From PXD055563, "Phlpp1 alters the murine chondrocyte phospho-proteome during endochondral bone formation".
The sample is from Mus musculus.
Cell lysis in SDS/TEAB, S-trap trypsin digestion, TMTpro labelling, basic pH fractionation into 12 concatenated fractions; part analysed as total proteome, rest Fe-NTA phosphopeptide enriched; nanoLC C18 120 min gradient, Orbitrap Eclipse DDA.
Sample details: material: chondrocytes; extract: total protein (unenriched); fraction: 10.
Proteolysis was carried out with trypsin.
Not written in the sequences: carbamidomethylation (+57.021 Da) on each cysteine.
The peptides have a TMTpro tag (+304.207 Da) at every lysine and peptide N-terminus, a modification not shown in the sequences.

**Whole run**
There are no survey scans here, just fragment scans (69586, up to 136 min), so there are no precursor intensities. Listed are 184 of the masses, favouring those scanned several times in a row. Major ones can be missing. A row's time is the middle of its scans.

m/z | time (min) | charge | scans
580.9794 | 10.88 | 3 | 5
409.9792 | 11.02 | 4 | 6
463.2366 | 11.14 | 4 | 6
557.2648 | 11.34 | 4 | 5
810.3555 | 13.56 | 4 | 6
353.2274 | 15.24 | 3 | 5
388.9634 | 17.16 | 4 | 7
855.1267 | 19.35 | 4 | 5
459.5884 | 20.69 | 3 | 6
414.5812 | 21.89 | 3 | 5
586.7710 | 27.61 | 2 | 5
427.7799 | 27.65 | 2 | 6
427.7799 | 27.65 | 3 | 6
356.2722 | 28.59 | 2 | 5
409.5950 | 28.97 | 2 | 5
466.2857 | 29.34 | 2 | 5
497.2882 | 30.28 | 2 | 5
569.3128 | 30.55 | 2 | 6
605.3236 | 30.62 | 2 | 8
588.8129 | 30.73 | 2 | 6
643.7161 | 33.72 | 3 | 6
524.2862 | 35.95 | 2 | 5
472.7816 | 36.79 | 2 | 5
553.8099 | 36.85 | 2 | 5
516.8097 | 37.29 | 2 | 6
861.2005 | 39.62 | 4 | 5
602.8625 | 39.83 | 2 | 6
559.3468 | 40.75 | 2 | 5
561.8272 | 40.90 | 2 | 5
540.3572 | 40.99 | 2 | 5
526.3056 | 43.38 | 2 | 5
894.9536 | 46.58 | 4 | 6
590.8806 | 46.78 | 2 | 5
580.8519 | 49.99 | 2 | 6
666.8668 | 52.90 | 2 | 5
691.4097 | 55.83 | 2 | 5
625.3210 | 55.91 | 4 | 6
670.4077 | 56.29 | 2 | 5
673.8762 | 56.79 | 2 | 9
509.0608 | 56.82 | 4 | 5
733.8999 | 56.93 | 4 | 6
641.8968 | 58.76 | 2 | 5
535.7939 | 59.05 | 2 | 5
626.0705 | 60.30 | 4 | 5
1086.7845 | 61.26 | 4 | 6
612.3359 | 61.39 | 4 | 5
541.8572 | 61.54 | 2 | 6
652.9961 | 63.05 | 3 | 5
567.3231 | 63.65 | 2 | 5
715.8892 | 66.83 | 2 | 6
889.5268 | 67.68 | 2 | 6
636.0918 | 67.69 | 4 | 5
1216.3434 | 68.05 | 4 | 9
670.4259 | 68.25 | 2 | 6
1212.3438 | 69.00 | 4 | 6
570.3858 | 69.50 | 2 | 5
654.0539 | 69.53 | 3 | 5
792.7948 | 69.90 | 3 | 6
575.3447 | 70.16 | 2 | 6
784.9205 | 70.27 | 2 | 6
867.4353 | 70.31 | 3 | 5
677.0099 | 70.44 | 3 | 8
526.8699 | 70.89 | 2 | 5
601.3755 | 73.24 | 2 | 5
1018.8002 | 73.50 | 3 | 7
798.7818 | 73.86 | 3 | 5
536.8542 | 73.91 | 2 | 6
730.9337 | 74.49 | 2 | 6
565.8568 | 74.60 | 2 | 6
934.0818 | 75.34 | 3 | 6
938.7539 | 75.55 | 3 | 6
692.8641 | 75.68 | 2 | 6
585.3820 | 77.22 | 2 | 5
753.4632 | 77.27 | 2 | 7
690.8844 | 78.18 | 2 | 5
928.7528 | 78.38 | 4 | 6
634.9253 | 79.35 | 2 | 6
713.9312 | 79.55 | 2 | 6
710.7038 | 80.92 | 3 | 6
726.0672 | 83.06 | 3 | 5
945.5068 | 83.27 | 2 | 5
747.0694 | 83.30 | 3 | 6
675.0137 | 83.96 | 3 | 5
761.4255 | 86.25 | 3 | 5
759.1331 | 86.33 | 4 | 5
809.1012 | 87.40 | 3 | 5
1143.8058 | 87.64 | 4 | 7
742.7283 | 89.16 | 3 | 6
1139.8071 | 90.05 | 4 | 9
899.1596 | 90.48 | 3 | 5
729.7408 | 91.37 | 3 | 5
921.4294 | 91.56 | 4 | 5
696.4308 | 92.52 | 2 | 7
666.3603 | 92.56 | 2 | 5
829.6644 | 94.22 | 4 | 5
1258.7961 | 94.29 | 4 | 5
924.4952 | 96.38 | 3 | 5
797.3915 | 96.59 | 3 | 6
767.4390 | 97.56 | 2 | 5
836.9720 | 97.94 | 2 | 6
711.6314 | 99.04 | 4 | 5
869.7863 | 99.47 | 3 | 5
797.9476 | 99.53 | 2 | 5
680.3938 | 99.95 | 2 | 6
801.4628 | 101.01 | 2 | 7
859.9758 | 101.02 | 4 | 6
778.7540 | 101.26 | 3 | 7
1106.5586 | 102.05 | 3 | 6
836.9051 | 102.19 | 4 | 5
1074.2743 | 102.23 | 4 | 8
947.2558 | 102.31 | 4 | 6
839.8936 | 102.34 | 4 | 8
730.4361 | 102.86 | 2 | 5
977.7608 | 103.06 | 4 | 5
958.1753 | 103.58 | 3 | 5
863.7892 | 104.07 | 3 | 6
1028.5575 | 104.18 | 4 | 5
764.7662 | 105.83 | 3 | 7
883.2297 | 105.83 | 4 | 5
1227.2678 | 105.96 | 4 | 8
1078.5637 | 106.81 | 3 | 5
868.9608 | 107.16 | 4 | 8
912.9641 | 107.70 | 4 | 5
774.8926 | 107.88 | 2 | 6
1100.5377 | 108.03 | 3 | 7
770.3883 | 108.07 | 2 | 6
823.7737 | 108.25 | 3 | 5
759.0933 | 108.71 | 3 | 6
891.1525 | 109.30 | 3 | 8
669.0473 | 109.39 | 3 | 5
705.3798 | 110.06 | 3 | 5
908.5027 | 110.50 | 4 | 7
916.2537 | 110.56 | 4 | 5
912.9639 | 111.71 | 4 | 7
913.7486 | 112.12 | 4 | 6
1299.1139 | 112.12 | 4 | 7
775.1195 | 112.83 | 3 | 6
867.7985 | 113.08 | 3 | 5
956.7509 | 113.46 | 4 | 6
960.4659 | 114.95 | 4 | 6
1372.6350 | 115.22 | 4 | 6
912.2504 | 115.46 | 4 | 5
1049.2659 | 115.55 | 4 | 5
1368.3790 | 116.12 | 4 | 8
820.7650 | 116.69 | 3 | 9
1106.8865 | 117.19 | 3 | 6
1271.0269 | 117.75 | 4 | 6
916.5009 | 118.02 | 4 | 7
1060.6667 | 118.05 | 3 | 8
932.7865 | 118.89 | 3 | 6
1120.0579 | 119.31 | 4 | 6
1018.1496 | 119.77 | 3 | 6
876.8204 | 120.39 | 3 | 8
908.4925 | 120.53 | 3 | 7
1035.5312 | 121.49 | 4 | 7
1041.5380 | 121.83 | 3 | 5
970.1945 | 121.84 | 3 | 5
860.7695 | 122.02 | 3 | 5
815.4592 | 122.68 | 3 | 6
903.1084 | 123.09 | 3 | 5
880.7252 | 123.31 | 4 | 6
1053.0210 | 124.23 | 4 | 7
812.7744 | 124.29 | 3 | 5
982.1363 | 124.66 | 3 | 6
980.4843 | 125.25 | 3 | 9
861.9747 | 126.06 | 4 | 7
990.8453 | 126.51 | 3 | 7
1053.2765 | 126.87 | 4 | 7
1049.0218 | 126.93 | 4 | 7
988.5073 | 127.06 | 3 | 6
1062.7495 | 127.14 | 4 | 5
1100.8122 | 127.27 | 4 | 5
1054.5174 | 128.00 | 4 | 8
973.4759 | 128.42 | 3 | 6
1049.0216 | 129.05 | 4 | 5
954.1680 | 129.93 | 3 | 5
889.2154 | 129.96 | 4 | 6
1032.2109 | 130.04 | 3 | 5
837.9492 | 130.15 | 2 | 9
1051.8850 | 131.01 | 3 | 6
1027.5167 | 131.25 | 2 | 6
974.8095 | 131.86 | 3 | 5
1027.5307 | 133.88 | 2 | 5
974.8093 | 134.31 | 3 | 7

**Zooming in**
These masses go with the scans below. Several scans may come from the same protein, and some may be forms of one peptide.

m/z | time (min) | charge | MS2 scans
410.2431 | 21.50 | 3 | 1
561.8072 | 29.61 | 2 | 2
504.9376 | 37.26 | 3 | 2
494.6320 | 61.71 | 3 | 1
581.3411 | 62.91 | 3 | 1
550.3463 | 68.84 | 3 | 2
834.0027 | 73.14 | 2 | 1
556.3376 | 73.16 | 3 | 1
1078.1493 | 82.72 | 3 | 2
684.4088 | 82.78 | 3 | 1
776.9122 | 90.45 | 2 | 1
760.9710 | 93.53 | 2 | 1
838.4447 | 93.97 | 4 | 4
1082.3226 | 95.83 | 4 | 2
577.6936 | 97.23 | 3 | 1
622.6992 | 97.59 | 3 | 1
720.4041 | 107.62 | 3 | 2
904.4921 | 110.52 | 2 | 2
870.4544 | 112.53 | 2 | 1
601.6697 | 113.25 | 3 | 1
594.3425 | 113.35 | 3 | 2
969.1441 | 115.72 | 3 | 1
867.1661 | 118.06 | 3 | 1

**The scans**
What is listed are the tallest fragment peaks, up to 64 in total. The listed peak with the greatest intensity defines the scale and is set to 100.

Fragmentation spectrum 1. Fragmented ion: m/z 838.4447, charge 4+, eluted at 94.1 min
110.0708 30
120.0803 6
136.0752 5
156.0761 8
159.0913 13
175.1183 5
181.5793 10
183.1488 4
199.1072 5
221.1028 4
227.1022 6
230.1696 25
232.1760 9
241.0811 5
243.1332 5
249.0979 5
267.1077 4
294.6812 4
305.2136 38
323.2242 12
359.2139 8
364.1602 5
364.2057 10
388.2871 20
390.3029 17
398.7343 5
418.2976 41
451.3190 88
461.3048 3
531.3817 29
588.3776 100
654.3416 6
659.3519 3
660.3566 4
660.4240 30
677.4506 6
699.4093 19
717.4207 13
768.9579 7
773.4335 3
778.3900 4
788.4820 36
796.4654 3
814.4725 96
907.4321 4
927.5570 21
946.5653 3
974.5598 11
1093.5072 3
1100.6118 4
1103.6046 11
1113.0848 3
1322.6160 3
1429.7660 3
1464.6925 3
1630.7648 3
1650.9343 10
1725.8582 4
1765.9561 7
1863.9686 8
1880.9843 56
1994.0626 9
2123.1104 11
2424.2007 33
Assignments: 451.32 [y1], 588.38 [y2], 717.42 [y3], 359.21 [y3^2+], 814.47 [y4], 927.56 [y5], 418.30 [b1], 531.38 [b2], 660.42 [b3], 788.48 [b4], 974.56 [b5], 1103.60 [b6], 1650.93 [b8], 1765.96 [b9], 1880.98 [b10], 1994.06 [b11], 2123.11 [b12], 2424.20 [b15], 699.41 [y3-18], 796.47 [y4-18], 398.73 [y4-18^2+], 1863.97 [b10-17], 390.30 [a1], 946.57 [a5], 199.11 [int(PE-28)], 227.10 [int(PE)], 243.13 [int(LE)], 249.10 [int(EH-18)], 267.11 [int(EH)], 364.16 [int(PEH)], 778.39 [int(KDDD)], 110.07 [Imm-H], 159.09 [Imm-W], 305.21 [intact tag]
Candidate: LLEQWEKDDDIEEGDLPEHK
Estimated confidence: 99%

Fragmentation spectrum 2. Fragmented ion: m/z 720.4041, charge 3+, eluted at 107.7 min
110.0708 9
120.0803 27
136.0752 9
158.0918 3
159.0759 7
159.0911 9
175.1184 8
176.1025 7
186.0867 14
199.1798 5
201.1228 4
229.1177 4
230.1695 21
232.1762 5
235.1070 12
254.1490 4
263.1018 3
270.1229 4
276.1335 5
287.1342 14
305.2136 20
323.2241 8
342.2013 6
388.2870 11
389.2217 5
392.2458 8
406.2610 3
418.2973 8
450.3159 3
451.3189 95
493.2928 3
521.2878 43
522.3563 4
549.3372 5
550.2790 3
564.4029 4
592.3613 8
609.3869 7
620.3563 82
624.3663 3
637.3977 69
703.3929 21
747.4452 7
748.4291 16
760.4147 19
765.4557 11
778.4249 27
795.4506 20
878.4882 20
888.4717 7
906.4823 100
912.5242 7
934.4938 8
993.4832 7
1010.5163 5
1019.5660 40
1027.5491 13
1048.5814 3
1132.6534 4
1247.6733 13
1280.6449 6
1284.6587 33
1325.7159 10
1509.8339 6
Assignments: 451.32 [y1], 637.40 [y2], 765.46 [y3], 912.52 [y4], 1027.55 [y5], 392.25 [b1], 521.29 [b2], 620.36 [b3], 778.42 [b5], 906.48 [b6], 1019.57 [b7], 1132.65 [b8], 1247.67 [b9], 747.45 [y3-18], 748.43 [y3-17], 1010.52 [y5-17], 703.39 [b4-18], 760.41 [b5-18], 888.47 [b6-18], 493.29 [a2], 592.36 [a3], 878.49 [a6], 158.09 [int(GQ-28)], 159.08 [int(TG)], 186.09 [int(GQ)], 201.12 [int(VT)], 229.12 [int(EV)], 235.11 [int(DF-28)], 263.10 [int(DF)], 276.13 [int(FQ)], 287.13 [int(TGQ)], 342.20 [int(LID)], 120.08 [Imm-F], 159.09 [Imm-W], 305.21 [intact tag]
Candidate: SEVTGQLIDFQWK
Estimated confidence: 99%

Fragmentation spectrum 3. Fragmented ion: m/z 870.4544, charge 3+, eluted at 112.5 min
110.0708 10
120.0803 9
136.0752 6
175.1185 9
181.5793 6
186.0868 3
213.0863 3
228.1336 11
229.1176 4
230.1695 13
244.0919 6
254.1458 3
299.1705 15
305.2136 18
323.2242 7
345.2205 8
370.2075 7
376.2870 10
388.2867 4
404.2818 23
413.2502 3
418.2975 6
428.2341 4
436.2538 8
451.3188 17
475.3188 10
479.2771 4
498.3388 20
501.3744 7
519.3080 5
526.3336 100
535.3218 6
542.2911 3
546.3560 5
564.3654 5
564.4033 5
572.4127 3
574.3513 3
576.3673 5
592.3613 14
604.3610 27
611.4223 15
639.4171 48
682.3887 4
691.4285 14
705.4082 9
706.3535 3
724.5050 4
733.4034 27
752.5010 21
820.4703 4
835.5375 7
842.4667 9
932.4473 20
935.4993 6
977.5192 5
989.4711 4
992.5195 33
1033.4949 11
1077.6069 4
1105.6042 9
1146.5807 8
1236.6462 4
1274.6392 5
Assignments: 175.12 [y1], 345.22 [y3], 706.35 [y6], 932.45 [y8], 1033.49 [y9], 1146.58 [y10], 1274.64 [y11], 479.28 [b2], 592.36 [b3], 691.43 [b4], 820.47 [b5], 935.50 [b6], 992.52 [b7], 1105.60 [b8], 1236.65 [b9], 574.35 [b3-18], 564.37 [a3], 1077.61 [a8], 305.21 [intact tag]
Candidate: SSIVEDGLMVQITPETMEGLR
Estimated confidence: 99%

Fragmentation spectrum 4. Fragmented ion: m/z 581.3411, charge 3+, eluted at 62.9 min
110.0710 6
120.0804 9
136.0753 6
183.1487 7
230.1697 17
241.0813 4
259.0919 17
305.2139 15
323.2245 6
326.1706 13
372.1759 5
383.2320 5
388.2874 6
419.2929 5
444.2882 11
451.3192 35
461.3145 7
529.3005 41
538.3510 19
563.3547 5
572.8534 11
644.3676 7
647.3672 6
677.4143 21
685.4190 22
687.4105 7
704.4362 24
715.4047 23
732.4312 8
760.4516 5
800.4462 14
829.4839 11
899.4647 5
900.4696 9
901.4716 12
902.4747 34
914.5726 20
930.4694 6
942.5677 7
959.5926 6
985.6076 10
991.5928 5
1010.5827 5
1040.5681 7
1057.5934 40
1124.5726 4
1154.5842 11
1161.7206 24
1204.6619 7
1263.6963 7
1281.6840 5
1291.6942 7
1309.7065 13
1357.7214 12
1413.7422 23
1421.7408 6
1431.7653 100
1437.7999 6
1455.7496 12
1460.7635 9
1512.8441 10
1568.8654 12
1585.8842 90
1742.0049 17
Assignments: 451.32 [y1], 538.35 [y2], 685.42 [y3], 800.45 [y4], 1010.58 [y6], 461.31 [b1], 732.43 [b4], 829.48 [b5], 942.57 [b6], 1057.59 [b7], 529.30 [b7^2+], 1204.66 [b8], 1291.69 [b9], 1263.70 [y9-18], 644.37 [b3-17], 715.40 [b4-17], 1040.57 [b7-17], 704.44 [a4], 914.57 [a6], 1742.00 [p], 326.17 [int(PID)], 120.08 [Imm-F], 305.21 [intact tag]
Candidate: RP(+15.99)SAPIDFSK
Estimated confidence: 75%
Close rivals: another sequence or form - 25%

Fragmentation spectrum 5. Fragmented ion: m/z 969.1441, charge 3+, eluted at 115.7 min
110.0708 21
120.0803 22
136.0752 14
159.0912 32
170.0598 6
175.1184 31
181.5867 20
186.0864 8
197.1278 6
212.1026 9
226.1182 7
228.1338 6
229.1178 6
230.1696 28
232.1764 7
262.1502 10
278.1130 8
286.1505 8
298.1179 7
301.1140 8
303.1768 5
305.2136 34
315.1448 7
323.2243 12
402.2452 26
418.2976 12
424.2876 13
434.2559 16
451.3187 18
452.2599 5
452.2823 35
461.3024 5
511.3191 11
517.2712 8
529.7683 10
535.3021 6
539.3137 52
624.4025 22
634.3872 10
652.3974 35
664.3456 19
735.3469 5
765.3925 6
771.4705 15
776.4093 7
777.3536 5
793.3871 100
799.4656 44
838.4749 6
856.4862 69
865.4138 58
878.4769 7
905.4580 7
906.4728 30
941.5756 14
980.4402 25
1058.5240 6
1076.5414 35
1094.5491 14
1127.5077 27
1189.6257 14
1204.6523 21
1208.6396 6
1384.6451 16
Assignments: 175.12 [y1], 303.18 [y2], 402.25 [y3], 517.27 [y4], 865.41 [y7], 980.44 [y8], 1127.51 [y9], 1384.65 [y12], 434.26 [b1], 535.30 [b2], 664.35 [b3], 793.39 [b4], 906.47 [b5], 1094.55 [b7], 286.15 [y2-17], 777.35 [y6-17], 1076.54 [b7-18], 1189.63 [b8-18], 765.39 [a4], 878.48 [a5], 186.09 [int(QG)], 228.13 [int(VQ)], 278.11 [int(NY)], 301.11 [int(N(+0.98)AN)], 315.14 [int(WQ)], 120.08 [Imm-F], 136.08 [Imm-Y], 159.09 [Imm-W], 305.21 [intact tag]
Candidate: ETEEITSLWQGSLFN(+0.98)ANYDVQR
Estimated confidence: 99%

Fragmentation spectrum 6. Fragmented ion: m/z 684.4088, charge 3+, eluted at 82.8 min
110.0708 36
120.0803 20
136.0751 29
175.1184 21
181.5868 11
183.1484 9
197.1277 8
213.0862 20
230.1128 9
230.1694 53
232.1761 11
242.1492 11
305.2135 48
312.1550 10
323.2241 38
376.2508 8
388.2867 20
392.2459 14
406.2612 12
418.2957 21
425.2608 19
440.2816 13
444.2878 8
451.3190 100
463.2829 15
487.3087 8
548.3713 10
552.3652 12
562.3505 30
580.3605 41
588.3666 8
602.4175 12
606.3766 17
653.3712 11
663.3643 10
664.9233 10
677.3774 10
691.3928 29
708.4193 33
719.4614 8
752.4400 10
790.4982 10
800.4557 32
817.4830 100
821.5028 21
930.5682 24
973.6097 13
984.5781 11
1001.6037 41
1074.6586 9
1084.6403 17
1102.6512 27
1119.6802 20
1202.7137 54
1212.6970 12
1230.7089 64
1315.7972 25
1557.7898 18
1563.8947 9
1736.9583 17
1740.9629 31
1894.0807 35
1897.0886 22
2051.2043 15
Assignments: 451.32 [y1], 580.36 [y2], 708.42 [y3], 821.50 [y4], 817.48 [b4], 930.57 [b5], 1001.60 [b6], 1102.65 [b7], 1230.71 [b8], 562.35 [y2-18], 691.39 [y3-17], 800.46 [b4-17], 984.58 [b6-17], 1084.64 [b7-18], 1212.70 [b8-18], 973.61 [a6], 1074.66 [a7], 1202.71 [a8], 2051.20 [p], 230.11 [int(TQ)], 242.15 [int(LQ)], 305.21 [intact tag]
Candidate: RLQDLATQLQEK
Estimated confidence: 99%
Likely interfering peptide: SAVDQAGGAQIVIDHLR, charge 3, m/z 685.38; its peaks: 175.12 [y1], 425.26 [y3], 463.28 [b2], 653.37 [y5], 677.38 [b4], 752.44 [y6]

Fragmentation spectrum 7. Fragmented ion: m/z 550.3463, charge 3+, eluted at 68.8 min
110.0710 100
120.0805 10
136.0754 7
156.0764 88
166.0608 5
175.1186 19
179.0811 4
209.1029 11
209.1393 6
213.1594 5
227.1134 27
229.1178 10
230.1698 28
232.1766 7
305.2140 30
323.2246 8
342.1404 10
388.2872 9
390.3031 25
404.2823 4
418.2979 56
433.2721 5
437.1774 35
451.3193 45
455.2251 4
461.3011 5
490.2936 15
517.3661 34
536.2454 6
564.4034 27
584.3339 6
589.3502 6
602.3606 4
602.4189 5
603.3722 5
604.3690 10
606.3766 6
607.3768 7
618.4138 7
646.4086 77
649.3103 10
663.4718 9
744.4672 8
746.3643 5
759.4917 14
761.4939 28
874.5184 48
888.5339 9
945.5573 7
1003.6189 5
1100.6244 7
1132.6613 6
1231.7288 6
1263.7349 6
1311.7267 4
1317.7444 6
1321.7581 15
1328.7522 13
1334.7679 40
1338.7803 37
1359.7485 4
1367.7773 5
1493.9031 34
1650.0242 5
Assignments: 175.12 [y1], 761.49 [y4], 1003.62 [y6], 1132.66 [y7], 1231.73 [y8], 418.30 [b1], 517.37 [b2], 646.41 [b3], 759.49 [b4], 888.53 [b5], 744.47 [y4-17], 390.30 [a1], 618.41 [a3], 305.21 [intact tag]
Candidate: LVEIEPGKR
Estimated confidence: 99%

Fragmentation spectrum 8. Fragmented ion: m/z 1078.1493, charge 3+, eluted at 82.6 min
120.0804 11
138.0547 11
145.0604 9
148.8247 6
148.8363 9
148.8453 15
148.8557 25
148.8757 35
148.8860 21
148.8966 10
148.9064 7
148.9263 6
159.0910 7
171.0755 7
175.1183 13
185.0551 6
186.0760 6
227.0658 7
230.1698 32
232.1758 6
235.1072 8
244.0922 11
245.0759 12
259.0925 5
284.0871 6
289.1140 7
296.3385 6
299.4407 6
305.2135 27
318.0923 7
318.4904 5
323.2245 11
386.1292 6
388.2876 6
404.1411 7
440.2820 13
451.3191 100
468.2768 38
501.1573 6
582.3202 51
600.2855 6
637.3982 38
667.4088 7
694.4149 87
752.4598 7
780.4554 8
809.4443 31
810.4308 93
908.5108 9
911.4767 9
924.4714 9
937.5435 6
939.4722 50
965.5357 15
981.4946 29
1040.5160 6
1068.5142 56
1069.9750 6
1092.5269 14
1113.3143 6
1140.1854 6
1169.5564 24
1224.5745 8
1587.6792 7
Assignments: 451.32 [y1], 637.40 [y2], 694.41 [y3], 809.44 [y4], 924.47 [y5], 981.49 [y6], 1224.57 [y8], 468.28 [b1], 582.32 [b2], 810.43 [b4], 939.47 [b5], 1068.51 [b6], 1169.56 [b7], 1092.53 [y7-17], 440.28 [a1], 667.41 [a3], 911.48 [a5], 1040.52 [a6], 145.06 [int(SG)], 227.07 [int(DE-18)], 244.09 [int(DQ)], 245.08 [int(DE)], 259.09 [int(EE)], 289.11 [int(SSGG)], 318.09 [int(SDD)], 120.08 [Imm-F], 159.09 [Imm-W], 305.21 [intact tag]
Candidate: YNLDEETSSGGSSDDFDQGDN(+0.98)GWK
Estimated confidence: 99%

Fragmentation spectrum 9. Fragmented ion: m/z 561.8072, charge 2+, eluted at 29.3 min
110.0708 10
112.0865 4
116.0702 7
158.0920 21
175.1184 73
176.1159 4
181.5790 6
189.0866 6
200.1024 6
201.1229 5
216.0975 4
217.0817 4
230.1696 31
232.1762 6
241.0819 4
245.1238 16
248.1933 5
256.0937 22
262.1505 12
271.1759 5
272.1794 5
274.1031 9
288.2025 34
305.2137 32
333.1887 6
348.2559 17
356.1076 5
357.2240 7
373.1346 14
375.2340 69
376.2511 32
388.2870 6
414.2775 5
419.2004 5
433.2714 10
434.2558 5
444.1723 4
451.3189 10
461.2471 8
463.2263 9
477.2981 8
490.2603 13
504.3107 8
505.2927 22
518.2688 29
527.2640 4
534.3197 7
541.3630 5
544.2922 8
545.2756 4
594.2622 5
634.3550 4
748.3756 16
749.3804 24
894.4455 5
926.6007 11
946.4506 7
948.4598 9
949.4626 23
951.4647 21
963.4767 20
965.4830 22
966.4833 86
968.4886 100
Assignments: 175.12 [y1], 262.15 [y2], 375.23 [y3], 490.26 [y4], 376.25 [b1], 504.31 [b2], 748.38 [b4], 158.09 [y1-17], 245.12 [y2-17], 357.22 [y3-18], 348.26 [a1], 373.13 [int(QED)], 112.09 [Imm-R-17], 305.21 [intact tag]
Candidate: AQEDISR
Estimated confidence: 85%
Close rivals: another sequence or form - 15%

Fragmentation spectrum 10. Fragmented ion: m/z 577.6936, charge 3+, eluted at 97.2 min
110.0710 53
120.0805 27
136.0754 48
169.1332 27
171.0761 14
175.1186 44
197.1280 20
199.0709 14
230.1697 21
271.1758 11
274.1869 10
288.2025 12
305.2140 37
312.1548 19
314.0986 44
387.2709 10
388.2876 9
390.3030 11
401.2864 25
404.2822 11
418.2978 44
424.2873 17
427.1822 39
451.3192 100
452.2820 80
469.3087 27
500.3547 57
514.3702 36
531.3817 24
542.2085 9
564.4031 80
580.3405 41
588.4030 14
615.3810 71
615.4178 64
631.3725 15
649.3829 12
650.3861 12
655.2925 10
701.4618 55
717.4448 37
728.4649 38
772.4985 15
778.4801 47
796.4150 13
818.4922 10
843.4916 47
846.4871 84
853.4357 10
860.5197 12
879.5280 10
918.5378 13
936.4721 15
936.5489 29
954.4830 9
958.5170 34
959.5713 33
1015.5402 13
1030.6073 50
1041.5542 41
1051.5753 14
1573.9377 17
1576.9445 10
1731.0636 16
Assignments: 451.32 [y1], 564.40 [y2], 701.46 [y3], 772.50 [y4], 418.30 [b1], 531.38 [b2], 588.40 [b3], 717.44 [b4], 846.49 [b5], 959.57 [b6], 1030.61 [b7], 390.30 [a1], 818.49 [a5], 1731.06 [p], 110.07 [Imm-H], 305.21 [intact tag]
Candidate: LIGEELAHLK
Estimated confidence: 99%

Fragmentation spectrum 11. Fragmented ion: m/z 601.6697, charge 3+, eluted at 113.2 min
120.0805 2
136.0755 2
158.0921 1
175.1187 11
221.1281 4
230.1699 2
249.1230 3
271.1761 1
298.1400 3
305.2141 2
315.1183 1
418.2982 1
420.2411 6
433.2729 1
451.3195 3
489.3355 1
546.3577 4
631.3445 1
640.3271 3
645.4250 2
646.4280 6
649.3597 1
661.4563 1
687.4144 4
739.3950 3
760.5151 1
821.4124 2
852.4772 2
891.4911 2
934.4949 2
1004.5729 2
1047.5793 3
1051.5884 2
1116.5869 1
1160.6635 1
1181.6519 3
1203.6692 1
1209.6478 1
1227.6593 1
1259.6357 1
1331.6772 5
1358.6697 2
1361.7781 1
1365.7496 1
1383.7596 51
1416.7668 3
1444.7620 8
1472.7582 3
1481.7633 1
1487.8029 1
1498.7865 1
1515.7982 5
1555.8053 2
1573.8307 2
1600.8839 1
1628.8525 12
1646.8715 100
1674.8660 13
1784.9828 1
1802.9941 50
Assignments: 175.12 [y1], 687.41 [y7], 1383.76 [y13], 420.24 [b1], 640.33 [b3], 739.40 [b4], 852.48 [b5], 1116.59 [b7], 1331.68 [b10], 1444.76 [b11], 1515.80 [b12], 158.09 [y1-17], 271.18 [y2-17], 821.41 [y8-17], 934.49 [y9-17], 1047.58 [y10-17], 1203.67 [y12-17], 1365.75 [y13-18], 1416.77 [a11], 1487.80 [a12], 1802.99 [p], 136.08 [Imm-Y], 305.21 [intact tag]
Candidate: DYGVLLESAGIALR with a sodium ion in place of a proton (+21.982 Da) (unlocalised)
Estimated confidence: 90%

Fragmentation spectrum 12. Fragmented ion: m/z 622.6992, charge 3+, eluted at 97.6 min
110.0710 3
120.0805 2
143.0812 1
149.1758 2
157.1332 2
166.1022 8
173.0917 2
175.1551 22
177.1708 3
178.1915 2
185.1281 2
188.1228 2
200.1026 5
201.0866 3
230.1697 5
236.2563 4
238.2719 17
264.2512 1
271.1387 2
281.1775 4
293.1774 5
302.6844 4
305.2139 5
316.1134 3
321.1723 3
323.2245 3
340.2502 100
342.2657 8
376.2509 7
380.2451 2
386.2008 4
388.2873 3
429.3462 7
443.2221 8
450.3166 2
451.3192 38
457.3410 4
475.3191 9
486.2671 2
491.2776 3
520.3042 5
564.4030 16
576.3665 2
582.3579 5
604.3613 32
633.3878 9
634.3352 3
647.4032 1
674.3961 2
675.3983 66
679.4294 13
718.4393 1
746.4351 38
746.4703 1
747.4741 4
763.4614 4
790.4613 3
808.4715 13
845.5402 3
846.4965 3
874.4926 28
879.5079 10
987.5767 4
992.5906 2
Assignments: 451.32 [y1], 564.40 [y2], 679.43 [y3], 808.47 [y4], 879.51 [y5], 992.59 [y6], 376.25 [b1], 475.32 [b2], 604.36 [b3], 675.40 [b4], 746.44 [b5], 874.49 [b6], 987.58 [b7], 790.46 [y4-18], 576.37 [a3], 647.40 [a4], 718.44 [a5], 846.50 [a6], 143.08 [int(AA)], 157.13 [int(LA-28)], 173.09 [int(EA-28)], 185.13 [int(LA)], 200.10 [int(AQ)], 201.09 [int(EA)], 271.14 [int(AAQ)], 316.11 [int(AED)], 305.21 [intact tag]
Candidate: AVEAAQLAEDLK
Estimated confidence: 99%

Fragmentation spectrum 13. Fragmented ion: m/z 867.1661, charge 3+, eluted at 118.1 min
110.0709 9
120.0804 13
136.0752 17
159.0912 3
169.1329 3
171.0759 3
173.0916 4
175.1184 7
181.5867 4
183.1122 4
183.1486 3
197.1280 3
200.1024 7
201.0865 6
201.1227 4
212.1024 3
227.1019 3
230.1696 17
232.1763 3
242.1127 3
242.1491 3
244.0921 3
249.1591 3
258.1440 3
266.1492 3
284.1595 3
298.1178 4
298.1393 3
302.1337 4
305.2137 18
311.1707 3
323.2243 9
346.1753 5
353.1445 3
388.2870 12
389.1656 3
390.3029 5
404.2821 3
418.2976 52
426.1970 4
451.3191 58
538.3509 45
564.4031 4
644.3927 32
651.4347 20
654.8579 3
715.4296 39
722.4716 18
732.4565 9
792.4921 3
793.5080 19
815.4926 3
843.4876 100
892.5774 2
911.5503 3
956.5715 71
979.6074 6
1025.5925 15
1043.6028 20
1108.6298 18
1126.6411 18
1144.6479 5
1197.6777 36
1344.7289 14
Assignments: 451.32 [y1], 538.35 [y2], 651.43 [y3], 722.47 [y4], 793.51 [y5], 892.58 [y6], 979.61 [y7], 418.30 [b1], 644.39 [b3], 715.43 [b4], 843.49 [b5], 956.57 [b6], 1043.60 [b7], 1144.65 [b8], 1344.73 [b10], 1025.59 [b7-18], 1126.64 [b8-18], 1197.68 [b9-18], 390.30 [a1], 815.49 [a5], 173.09 [int(TA)], 183.11 [int(LS-18)], 200.10 [int(AQ)], 201.09 [int(EA)], 201.12 [int(LS)], 227.10 [int(PE)], 242.15 [int(QL)], 258.14 [int(SVA)], 298.14 [int(PEA)], 302.13 [int(TAE)], 389.17 [int(STAE)], 426.20 [int(PEAQ)], 136.08 [Imm-Y], 305.21 [intact tag]
Candidate: LPEAQLSTAEYISVAALSK
Estimated confidence: 99%

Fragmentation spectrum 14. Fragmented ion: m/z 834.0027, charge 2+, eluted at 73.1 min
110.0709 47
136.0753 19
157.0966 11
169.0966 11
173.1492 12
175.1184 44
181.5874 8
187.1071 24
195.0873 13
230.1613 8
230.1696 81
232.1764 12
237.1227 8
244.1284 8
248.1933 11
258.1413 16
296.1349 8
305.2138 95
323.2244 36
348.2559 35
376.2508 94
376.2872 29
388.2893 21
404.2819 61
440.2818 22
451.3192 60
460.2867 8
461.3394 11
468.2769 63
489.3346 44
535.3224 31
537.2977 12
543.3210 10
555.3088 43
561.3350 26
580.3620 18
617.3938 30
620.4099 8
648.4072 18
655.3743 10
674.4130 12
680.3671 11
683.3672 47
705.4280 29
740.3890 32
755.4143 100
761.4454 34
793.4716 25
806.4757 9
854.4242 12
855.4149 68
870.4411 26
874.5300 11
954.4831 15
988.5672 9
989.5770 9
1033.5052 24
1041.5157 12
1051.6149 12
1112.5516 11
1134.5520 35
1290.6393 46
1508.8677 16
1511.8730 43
Assignments: 451.32 [y1], 580.36 [y2], 793.47 [y5], 376.25 [b1], 489.33 [b2], 617.39 [b3], 674.41 [b4], 761.45 [b5], 874.53 [b6], 988.57 [b8], 348.26 [a1], 461.34 [a2], 305.21 [intact tag], 989.58 [b8 isotope]
Candidate: ALQGSLGGVEK
Estimated confidence: 99%

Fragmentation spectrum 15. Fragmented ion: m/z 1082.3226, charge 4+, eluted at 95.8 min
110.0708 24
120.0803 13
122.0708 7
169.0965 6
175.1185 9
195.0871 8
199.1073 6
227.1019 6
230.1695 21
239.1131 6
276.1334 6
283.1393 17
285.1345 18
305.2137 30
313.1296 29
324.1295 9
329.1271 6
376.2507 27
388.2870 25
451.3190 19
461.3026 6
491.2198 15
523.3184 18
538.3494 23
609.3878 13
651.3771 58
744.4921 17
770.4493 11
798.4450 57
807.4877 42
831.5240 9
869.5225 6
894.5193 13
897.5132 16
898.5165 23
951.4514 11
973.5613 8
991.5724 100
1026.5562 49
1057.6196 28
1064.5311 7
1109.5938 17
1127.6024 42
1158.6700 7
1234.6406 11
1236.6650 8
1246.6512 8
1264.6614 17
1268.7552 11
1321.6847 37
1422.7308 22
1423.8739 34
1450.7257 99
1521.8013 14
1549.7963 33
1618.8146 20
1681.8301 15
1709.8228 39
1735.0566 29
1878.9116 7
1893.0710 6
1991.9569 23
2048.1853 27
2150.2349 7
Assignments: 451.32 [y1], 538.35 [y2], 609.39 [y3], 807.49 [y5], 894.52 [y6], 991.57 [y7], 1423.87 [y8], 1735.06 [y11], 2048.19 [y14], 376.25 [b1], 523.32 [b2], 651.38 [b3], 798.45 [b4], 897.51 [b5], 1026.56 [b6], 1127.60 [b7], 1264.66 [b8], 1321.68 [b9], 1450.73 [b10], 1549.80 [b11], 1709.82 [b12], 1991.96 [b15], 973.56 [y7-18], 1109.59 [b7-18], 1246.65 [b8-18], 770.45 [a4], 869.52 [a5], 1236.67 [a8], 1422.73 [a10], 1521.80 [a11], 1681.83 [a12], 169.10 [int(PA)], 195.09 [int(HG)], 199.11 [int(TP)], 227.10 [int(PE)], 239.11 [int(TH)], 276.13 [int(FQ)], 283.14 [int(PAN)], 324.13 [int(HGE)], 329.13 [int(CPA)], 744.49 [int(PTIK)], 110.07 [Imm-H], 120.08 [Imm-F], 305.21 [intact tag]
Candidate: AFQFVETHGEVCPANWTPESPTIKPSPTASK
Estimated confidence: 99%

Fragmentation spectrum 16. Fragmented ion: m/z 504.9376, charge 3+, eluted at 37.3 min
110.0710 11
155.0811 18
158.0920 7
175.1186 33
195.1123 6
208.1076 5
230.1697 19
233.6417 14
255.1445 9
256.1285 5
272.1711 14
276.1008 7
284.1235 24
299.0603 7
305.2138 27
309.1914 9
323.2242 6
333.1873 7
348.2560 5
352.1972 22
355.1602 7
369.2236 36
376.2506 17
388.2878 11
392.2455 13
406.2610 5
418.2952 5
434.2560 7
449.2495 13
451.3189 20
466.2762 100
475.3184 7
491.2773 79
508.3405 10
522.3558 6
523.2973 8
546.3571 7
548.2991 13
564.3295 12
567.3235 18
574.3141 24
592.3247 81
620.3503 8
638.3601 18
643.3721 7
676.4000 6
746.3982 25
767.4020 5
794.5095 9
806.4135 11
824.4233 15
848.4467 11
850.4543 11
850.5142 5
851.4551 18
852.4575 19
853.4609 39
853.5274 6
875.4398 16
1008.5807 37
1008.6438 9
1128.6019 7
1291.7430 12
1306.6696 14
Assignments: 175.12 [y1], 272.17 [y2], 369.22 [y3], 466.28 [y4], 233.64 [y4^2+], 567.32 [y5], 638.36 [y6], 767.40 [y7], 824.42 [y8], 376.25 [b1], 491.28 [b2], 592.32 [b3], 746.40 [b5], 875.44 [b6], 158.09 [y1-17], 255.14 [y2-17], 352.20 [y3-17], 449.25 [y4-17], 620.35 [y6-18], 806.41 [y8-18], 574.31 [b3-18], 348.26 [a1], 564.33 [a3], 155.08 [int(PG)], 195.11 [int(PP)], 256.13 [int(TPG)], 284.12 [int(PGE)], 355.16 [int(PGEA)], 305.21 [intact tag]
Candidate: ADTPGEATPPPR
Estimated confidence: 99%

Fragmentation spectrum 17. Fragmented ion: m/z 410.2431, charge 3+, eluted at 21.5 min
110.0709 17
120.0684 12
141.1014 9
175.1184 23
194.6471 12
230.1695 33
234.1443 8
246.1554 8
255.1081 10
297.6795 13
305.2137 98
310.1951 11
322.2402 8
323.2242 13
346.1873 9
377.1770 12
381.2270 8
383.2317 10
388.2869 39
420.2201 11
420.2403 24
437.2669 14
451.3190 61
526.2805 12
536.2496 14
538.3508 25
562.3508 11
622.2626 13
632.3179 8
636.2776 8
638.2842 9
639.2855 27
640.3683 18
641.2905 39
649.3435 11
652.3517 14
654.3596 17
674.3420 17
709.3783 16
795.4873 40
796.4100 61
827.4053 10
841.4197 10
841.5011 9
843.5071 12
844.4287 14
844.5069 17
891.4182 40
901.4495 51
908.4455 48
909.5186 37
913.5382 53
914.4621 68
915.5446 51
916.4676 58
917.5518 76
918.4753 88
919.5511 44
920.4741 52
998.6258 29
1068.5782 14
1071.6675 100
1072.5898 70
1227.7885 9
Assignments: none
Candidate: unidentified

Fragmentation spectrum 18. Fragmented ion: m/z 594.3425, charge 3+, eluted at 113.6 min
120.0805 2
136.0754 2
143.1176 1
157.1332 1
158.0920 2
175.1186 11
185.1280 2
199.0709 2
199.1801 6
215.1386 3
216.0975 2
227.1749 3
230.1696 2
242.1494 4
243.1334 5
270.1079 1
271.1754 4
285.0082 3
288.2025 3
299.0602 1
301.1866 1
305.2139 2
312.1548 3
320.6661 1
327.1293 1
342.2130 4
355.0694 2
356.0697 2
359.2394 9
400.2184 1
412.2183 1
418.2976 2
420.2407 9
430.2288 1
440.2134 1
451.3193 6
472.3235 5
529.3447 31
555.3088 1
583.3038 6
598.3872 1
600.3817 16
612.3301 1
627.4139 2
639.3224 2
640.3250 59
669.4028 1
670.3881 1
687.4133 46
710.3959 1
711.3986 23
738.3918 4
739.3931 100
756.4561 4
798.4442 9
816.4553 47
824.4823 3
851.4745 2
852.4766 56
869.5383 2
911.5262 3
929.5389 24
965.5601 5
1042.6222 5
Compared with scan 11, this peptide measures about 21.98 Da lighter. Recurring here: that scan's b1, b3, b4, b5, y1 and y7.
Assignments: 175.12 [y1], 288.20 [y2], 359.24 [y3], 472.32 [y4], 529.34 [y5], 600.38 [y6], 687.41 [y7], 816.46 [y8], 929.54 [y9], 1042.62 [y10], 420.24 [b1], 583.30 [b2], 640.33 [b3], 739.39 [b4], 852.48 [b5], 965.56 [b6], 158.09 [y1-17], 271.18 [y2-17], 342.21 [y3-17], 669.40 [y7-18], 670.39 [y7-17], 798.44 [y8-18], 400.22 [y8-17^2+], 911.53 [y9-18], 555.31 [a2], 612.33 [a3], 711.40 [a4], 824.48 [a5], 157.13 [int(IA-28)], 185.13 [int(IA)], 199.18 [int(LL-28)], 215.14 [int(LE-28)], 216.10 [int(SAG)], 227.17 [int(LL)], 242.15 [int(AGI)], 243.13 [int(LE)], 136.08 [Imm-Y], 305.21 [intact tag]
Candidate: DYGVLLESAGIALR
Estimated confidence: 99%

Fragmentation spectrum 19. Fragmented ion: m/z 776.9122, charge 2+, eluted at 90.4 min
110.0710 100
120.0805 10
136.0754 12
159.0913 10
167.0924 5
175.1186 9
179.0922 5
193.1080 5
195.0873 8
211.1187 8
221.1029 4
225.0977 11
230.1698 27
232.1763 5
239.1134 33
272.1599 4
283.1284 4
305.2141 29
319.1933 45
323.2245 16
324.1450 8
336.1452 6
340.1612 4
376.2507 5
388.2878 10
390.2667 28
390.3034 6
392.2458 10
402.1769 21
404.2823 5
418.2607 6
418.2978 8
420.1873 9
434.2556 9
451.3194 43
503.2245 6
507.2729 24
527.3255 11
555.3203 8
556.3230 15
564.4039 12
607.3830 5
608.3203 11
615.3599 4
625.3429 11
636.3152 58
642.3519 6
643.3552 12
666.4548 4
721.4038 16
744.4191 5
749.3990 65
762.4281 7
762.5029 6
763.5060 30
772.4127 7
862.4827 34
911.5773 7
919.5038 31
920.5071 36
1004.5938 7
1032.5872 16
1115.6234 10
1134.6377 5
Assignments: 283.13 [y2], 420.19 [y3], 392.25 [b1], 507.27 [b2], 636.32 [b3], 749.40 [b4], 862.48 [b5], 919.50 [b6], 1032.59 [b7], 402.18 [y3-18], 503.22 [y4-18], 1115.62 [b8-18], 608.32 [a3], 721.40 [a4], 1004.59 [a7], 211.12 [int(TH-28)], 221.10 [int(TH-18)], 239.11 [int(TH)], 272.16 [int(GLT)], 340.16 [int(THT)], 110.07 [Imm-H], 136.08 [Imm-Y], 305.21 [intact tag], 920.51 [b6 isotope]
Candidate: SDELLGLTHTY
Estimated confidence: 99%

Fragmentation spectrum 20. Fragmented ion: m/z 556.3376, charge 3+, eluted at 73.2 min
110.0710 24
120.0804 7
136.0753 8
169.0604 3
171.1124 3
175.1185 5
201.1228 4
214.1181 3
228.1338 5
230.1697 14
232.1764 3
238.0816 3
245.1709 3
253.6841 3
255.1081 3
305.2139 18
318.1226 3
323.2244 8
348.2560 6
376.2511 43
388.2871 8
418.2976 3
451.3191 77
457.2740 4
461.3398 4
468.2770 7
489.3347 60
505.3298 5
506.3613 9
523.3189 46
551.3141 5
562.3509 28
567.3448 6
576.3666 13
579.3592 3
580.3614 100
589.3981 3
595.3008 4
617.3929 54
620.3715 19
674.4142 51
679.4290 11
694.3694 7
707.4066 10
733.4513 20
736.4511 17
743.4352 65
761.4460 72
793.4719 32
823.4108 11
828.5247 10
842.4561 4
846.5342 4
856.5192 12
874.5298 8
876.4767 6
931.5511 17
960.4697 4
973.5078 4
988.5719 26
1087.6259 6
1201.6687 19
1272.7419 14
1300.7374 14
Same neutral mass as scan 14, in a different charge state and at about the same time. The peaks in common include that scan's b3, b4, b5, b6, b8, y1, y2 and y5.
Assignments: 451.32 [y1], 580.36 [y2], 679.43 [y3], 736.45 [y4], 793.47 [y5], 376.25 [b1], 489.33 [b2], 617.39 [b3], 674.41 [b4], 761.45 [b5], 874.53 [b6], 931.55 [b7], 988.57 [b8], 562.35 [y2-18], 743.44 [b5-18], 856.52 [b6-18], 348.26 [a1], 461.34 [a2], 589.40 [a3], 733.45 [a5], 846.53 [a6], 171.11 [int(LG)], 201.12 [int(SL)], 214.12 [int(GGV)], 228.13 [int(LGG)], 305.21 [intact tag]
Candidate: ALQGSLGGVEK
Estimated confidence: 99%
Likely interfering peptide: TVAMHEVFLCR, charge 3, m/z 556.30; its peaks: 175.12 [y1], 505.33 [b2], 576.37 [b3], 595.30 [y4], 694.37 [y5], 707.41 [b4], 823.41 [y6], 960.47 [y7], 973.51 [b6]

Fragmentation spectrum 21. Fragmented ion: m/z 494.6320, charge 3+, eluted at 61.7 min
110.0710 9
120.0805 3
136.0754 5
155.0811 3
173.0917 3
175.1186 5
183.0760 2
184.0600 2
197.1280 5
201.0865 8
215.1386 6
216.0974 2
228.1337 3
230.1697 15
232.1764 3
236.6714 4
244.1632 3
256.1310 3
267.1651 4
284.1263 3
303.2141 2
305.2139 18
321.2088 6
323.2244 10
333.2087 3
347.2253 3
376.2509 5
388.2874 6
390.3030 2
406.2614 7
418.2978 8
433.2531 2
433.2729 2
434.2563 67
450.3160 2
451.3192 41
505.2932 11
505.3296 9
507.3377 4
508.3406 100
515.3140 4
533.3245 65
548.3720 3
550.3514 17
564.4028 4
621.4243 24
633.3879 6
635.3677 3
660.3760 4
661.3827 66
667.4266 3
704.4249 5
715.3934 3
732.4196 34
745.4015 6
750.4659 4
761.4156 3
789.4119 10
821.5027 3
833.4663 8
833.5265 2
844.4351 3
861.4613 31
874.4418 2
Assignments: 451.32 [y1], 508.34 [y2], 621.42 [y3], 750.47 [y4], 821.50 [y5], 434.26 [b1], 533.32 [b2], 661.38 [b3], 732.42 [b4], 861.46 [b5], 515.31 [b2-18], 715.39 [b4-17], 844.44 [b5-17], 406.26 [a1], 505.33 [a2], 633.39 [a3], 704.42 [a4], 833.47 [a5], 173.09 [int(AE-28)], 183.08 [int(AE-18)], 201.09 [int(AE)], 228.13 [int(VQ)], 305.21 [intact tag]
Candidate: EVQAEIGK
Estimated confidence: 99%

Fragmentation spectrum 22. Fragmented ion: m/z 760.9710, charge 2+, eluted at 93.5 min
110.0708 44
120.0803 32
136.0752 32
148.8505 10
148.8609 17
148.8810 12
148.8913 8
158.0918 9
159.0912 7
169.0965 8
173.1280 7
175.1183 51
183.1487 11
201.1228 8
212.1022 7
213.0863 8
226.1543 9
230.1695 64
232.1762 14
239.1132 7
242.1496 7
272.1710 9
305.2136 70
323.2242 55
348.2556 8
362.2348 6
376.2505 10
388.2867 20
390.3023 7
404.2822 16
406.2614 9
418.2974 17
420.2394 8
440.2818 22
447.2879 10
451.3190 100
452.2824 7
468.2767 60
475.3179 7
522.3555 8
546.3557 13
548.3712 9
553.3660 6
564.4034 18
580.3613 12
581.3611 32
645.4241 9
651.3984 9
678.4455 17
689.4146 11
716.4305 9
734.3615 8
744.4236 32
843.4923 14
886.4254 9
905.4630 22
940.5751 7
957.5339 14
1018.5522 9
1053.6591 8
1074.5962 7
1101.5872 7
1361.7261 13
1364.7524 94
Assignments: 451.32 [y1], 564.40 [y2], 678.45 [y3], 940.58 [y5], 1053.66 [y6], 468.28 [b1], 581.36 [b2], 744.42 [b3], 843.49 [b4], 957.53 [b5], 440.28 [a1], 553.37 [a2], 716.43 [a3], 136.08 [Imm-Y], 305.21 [intact tag]
Candidate: YIYVNLK
Estimated confidence: 99%

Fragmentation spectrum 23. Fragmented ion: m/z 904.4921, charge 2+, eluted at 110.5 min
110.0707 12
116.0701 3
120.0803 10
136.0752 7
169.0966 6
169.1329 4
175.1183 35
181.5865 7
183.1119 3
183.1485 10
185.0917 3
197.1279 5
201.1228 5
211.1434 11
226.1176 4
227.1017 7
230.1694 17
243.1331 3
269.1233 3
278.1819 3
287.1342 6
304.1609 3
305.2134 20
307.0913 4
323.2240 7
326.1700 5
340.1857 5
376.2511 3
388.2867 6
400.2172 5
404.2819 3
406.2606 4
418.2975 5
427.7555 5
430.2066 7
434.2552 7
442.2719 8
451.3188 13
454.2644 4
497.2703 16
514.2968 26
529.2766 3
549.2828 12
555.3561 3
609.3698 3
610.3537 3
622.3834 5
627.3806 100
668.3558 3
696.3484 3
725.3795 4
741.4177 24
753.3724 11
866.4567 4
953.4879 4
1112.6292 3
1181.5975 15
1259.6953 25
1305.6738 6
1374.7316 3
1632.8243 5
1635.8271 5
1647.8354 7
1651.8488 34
Assignments: 175.12 [y1], 304.16 [y2], 514.30 [y4], 627.38 [y5], 1112.63 [y10], 1259.70 [y11], 1374.73 [y12], 434.26 [b1], 549.28 [b2], 696.35 [b3], 753.37 [b4], 866.46 [b5], 953.49 [b6], 1181.60 [b8], 287.13 [y2-17], 400.22 [y3-17], 497.27 [y4-17], 609.37 [y5-18], 610.35 [y5-17], 725.38 [y6-17], 406.26 [a1], 668.36 [a3], 183.11 [int(LS-18)], 183.15 [int(IP-28)], 201.12 [int(LS)], 211.14 [int(IP)], 243.13 [int(LE)], 326.17 [int(DIP)], 340.19 [int(PLE)], 120.08 [Imm-F], 305.21 [intact tag]
Candidate: EDFGLSIDIPLER
Estimated confidence: 99%

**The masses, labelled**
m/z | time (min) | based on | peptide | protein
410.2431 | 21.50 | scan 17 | unknown | -
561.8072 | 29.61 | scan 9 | AQEDISR | Rnf40 (or a close relative)
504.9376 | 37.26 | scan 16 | ADTPGEATPPPR | Mesd
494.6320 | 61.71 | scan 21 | EVQAEIGK | Rnf40
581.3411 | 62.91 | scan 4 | RP(+15.99)SAPIDFSK (uncertain) | Mesd, if the peptide is right
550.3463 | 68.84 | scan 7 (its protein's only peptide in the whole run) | LVEIEPGKR | Rab39b (rests on one peptide)
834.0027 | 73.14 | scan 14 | ALQGSLGGVEK | Rnf40
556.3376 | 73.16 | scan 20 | ALQGSLGGVEK | Rnf40
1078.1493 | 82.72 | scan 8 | YNLDEETSSGGSSDDFDQGDN(+0.98)GWK | Tm9sf1
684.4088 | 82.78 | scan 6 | RLQDLATQLQEK | Rnf40
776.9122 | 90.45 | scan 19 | SDELLGLTHTY | Tm9sf1
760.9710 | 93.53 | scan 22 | YIYVNLK | Tm9sf1
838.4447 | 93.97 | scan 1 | LLEQWEKDDDIEEGDLPEHK | Mesd
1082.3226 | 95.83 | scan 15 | AFQFVETHGEVCPANWTPESPTIKPSPTASK | Prdx3
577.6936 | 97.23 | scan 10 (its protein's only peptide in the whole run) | LIGEELAHLK | Atxn3 (rests on one peptide)
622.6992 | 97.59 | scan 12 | AVEAAQLAEDLK | Rnf40
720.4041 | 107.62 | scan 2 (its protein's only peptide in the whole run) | SEVTGQLIDFQWK | Commd6 (rests on one peptide)
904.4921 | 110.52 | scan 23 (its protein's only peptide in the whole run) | EDFGLSIDIPLER | Mettl16 (rests on one peptide)
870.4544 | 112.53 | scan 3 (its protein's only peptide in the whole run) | SSIVEDGLMVQITPETMEGLR | Zfyve16 (rests on one peptide)
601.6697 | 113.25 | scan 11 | DYGVLLESAGIALR and a sodium ion in place of a proton (+21.982 Da), position not fixed by the fragments | Prdx3
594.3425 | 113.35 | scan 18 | DYGVLLESAGIALR | Prdx3
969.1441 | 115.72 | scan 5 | ETEEITSLWQGSLFN(+0.98)ANYDVQR | Mesd
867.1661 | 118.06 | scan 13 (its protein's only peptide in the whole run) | LPEAQLSTAEYISVAALSK | Slc25a32 (rests on one peptide)

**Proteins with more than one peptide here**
- Scans 1, 5 and 16: 3 peptides of LRP chaperone MESD (Mesd, Q9ERE7). These scans cover residues 30-41, 57-76 and 119-140 of its 224 residues. Scan 4 may belong here too.
- Scans 6, 9, 12, 14, 20 and 21: 5 peptides of E3 ubiquitin-protein ligase BRE1B (Rnf40, Q3U319). These scans cover residues 239-250, 510-517, 837-847, 863-874 and 908-914 of its 1001 residues. 1 of the peptides could also come from a close relative.
- Scans 8, 19 and 22: 3 peptides of Transmembrane 9 superfamily member 1 (Tm9sf1, Q9DBU0). These scans cover residues 194-204, 268-291 and 598-604 of its 606 residues.
- Scans 11, 15 and 18: 2 peptides of Thioredoxin-dependent peroxide reductase, mitochondrial (Prdx3, P20108). These scans cover residues 172-185 and 219-249 of its 257 residues.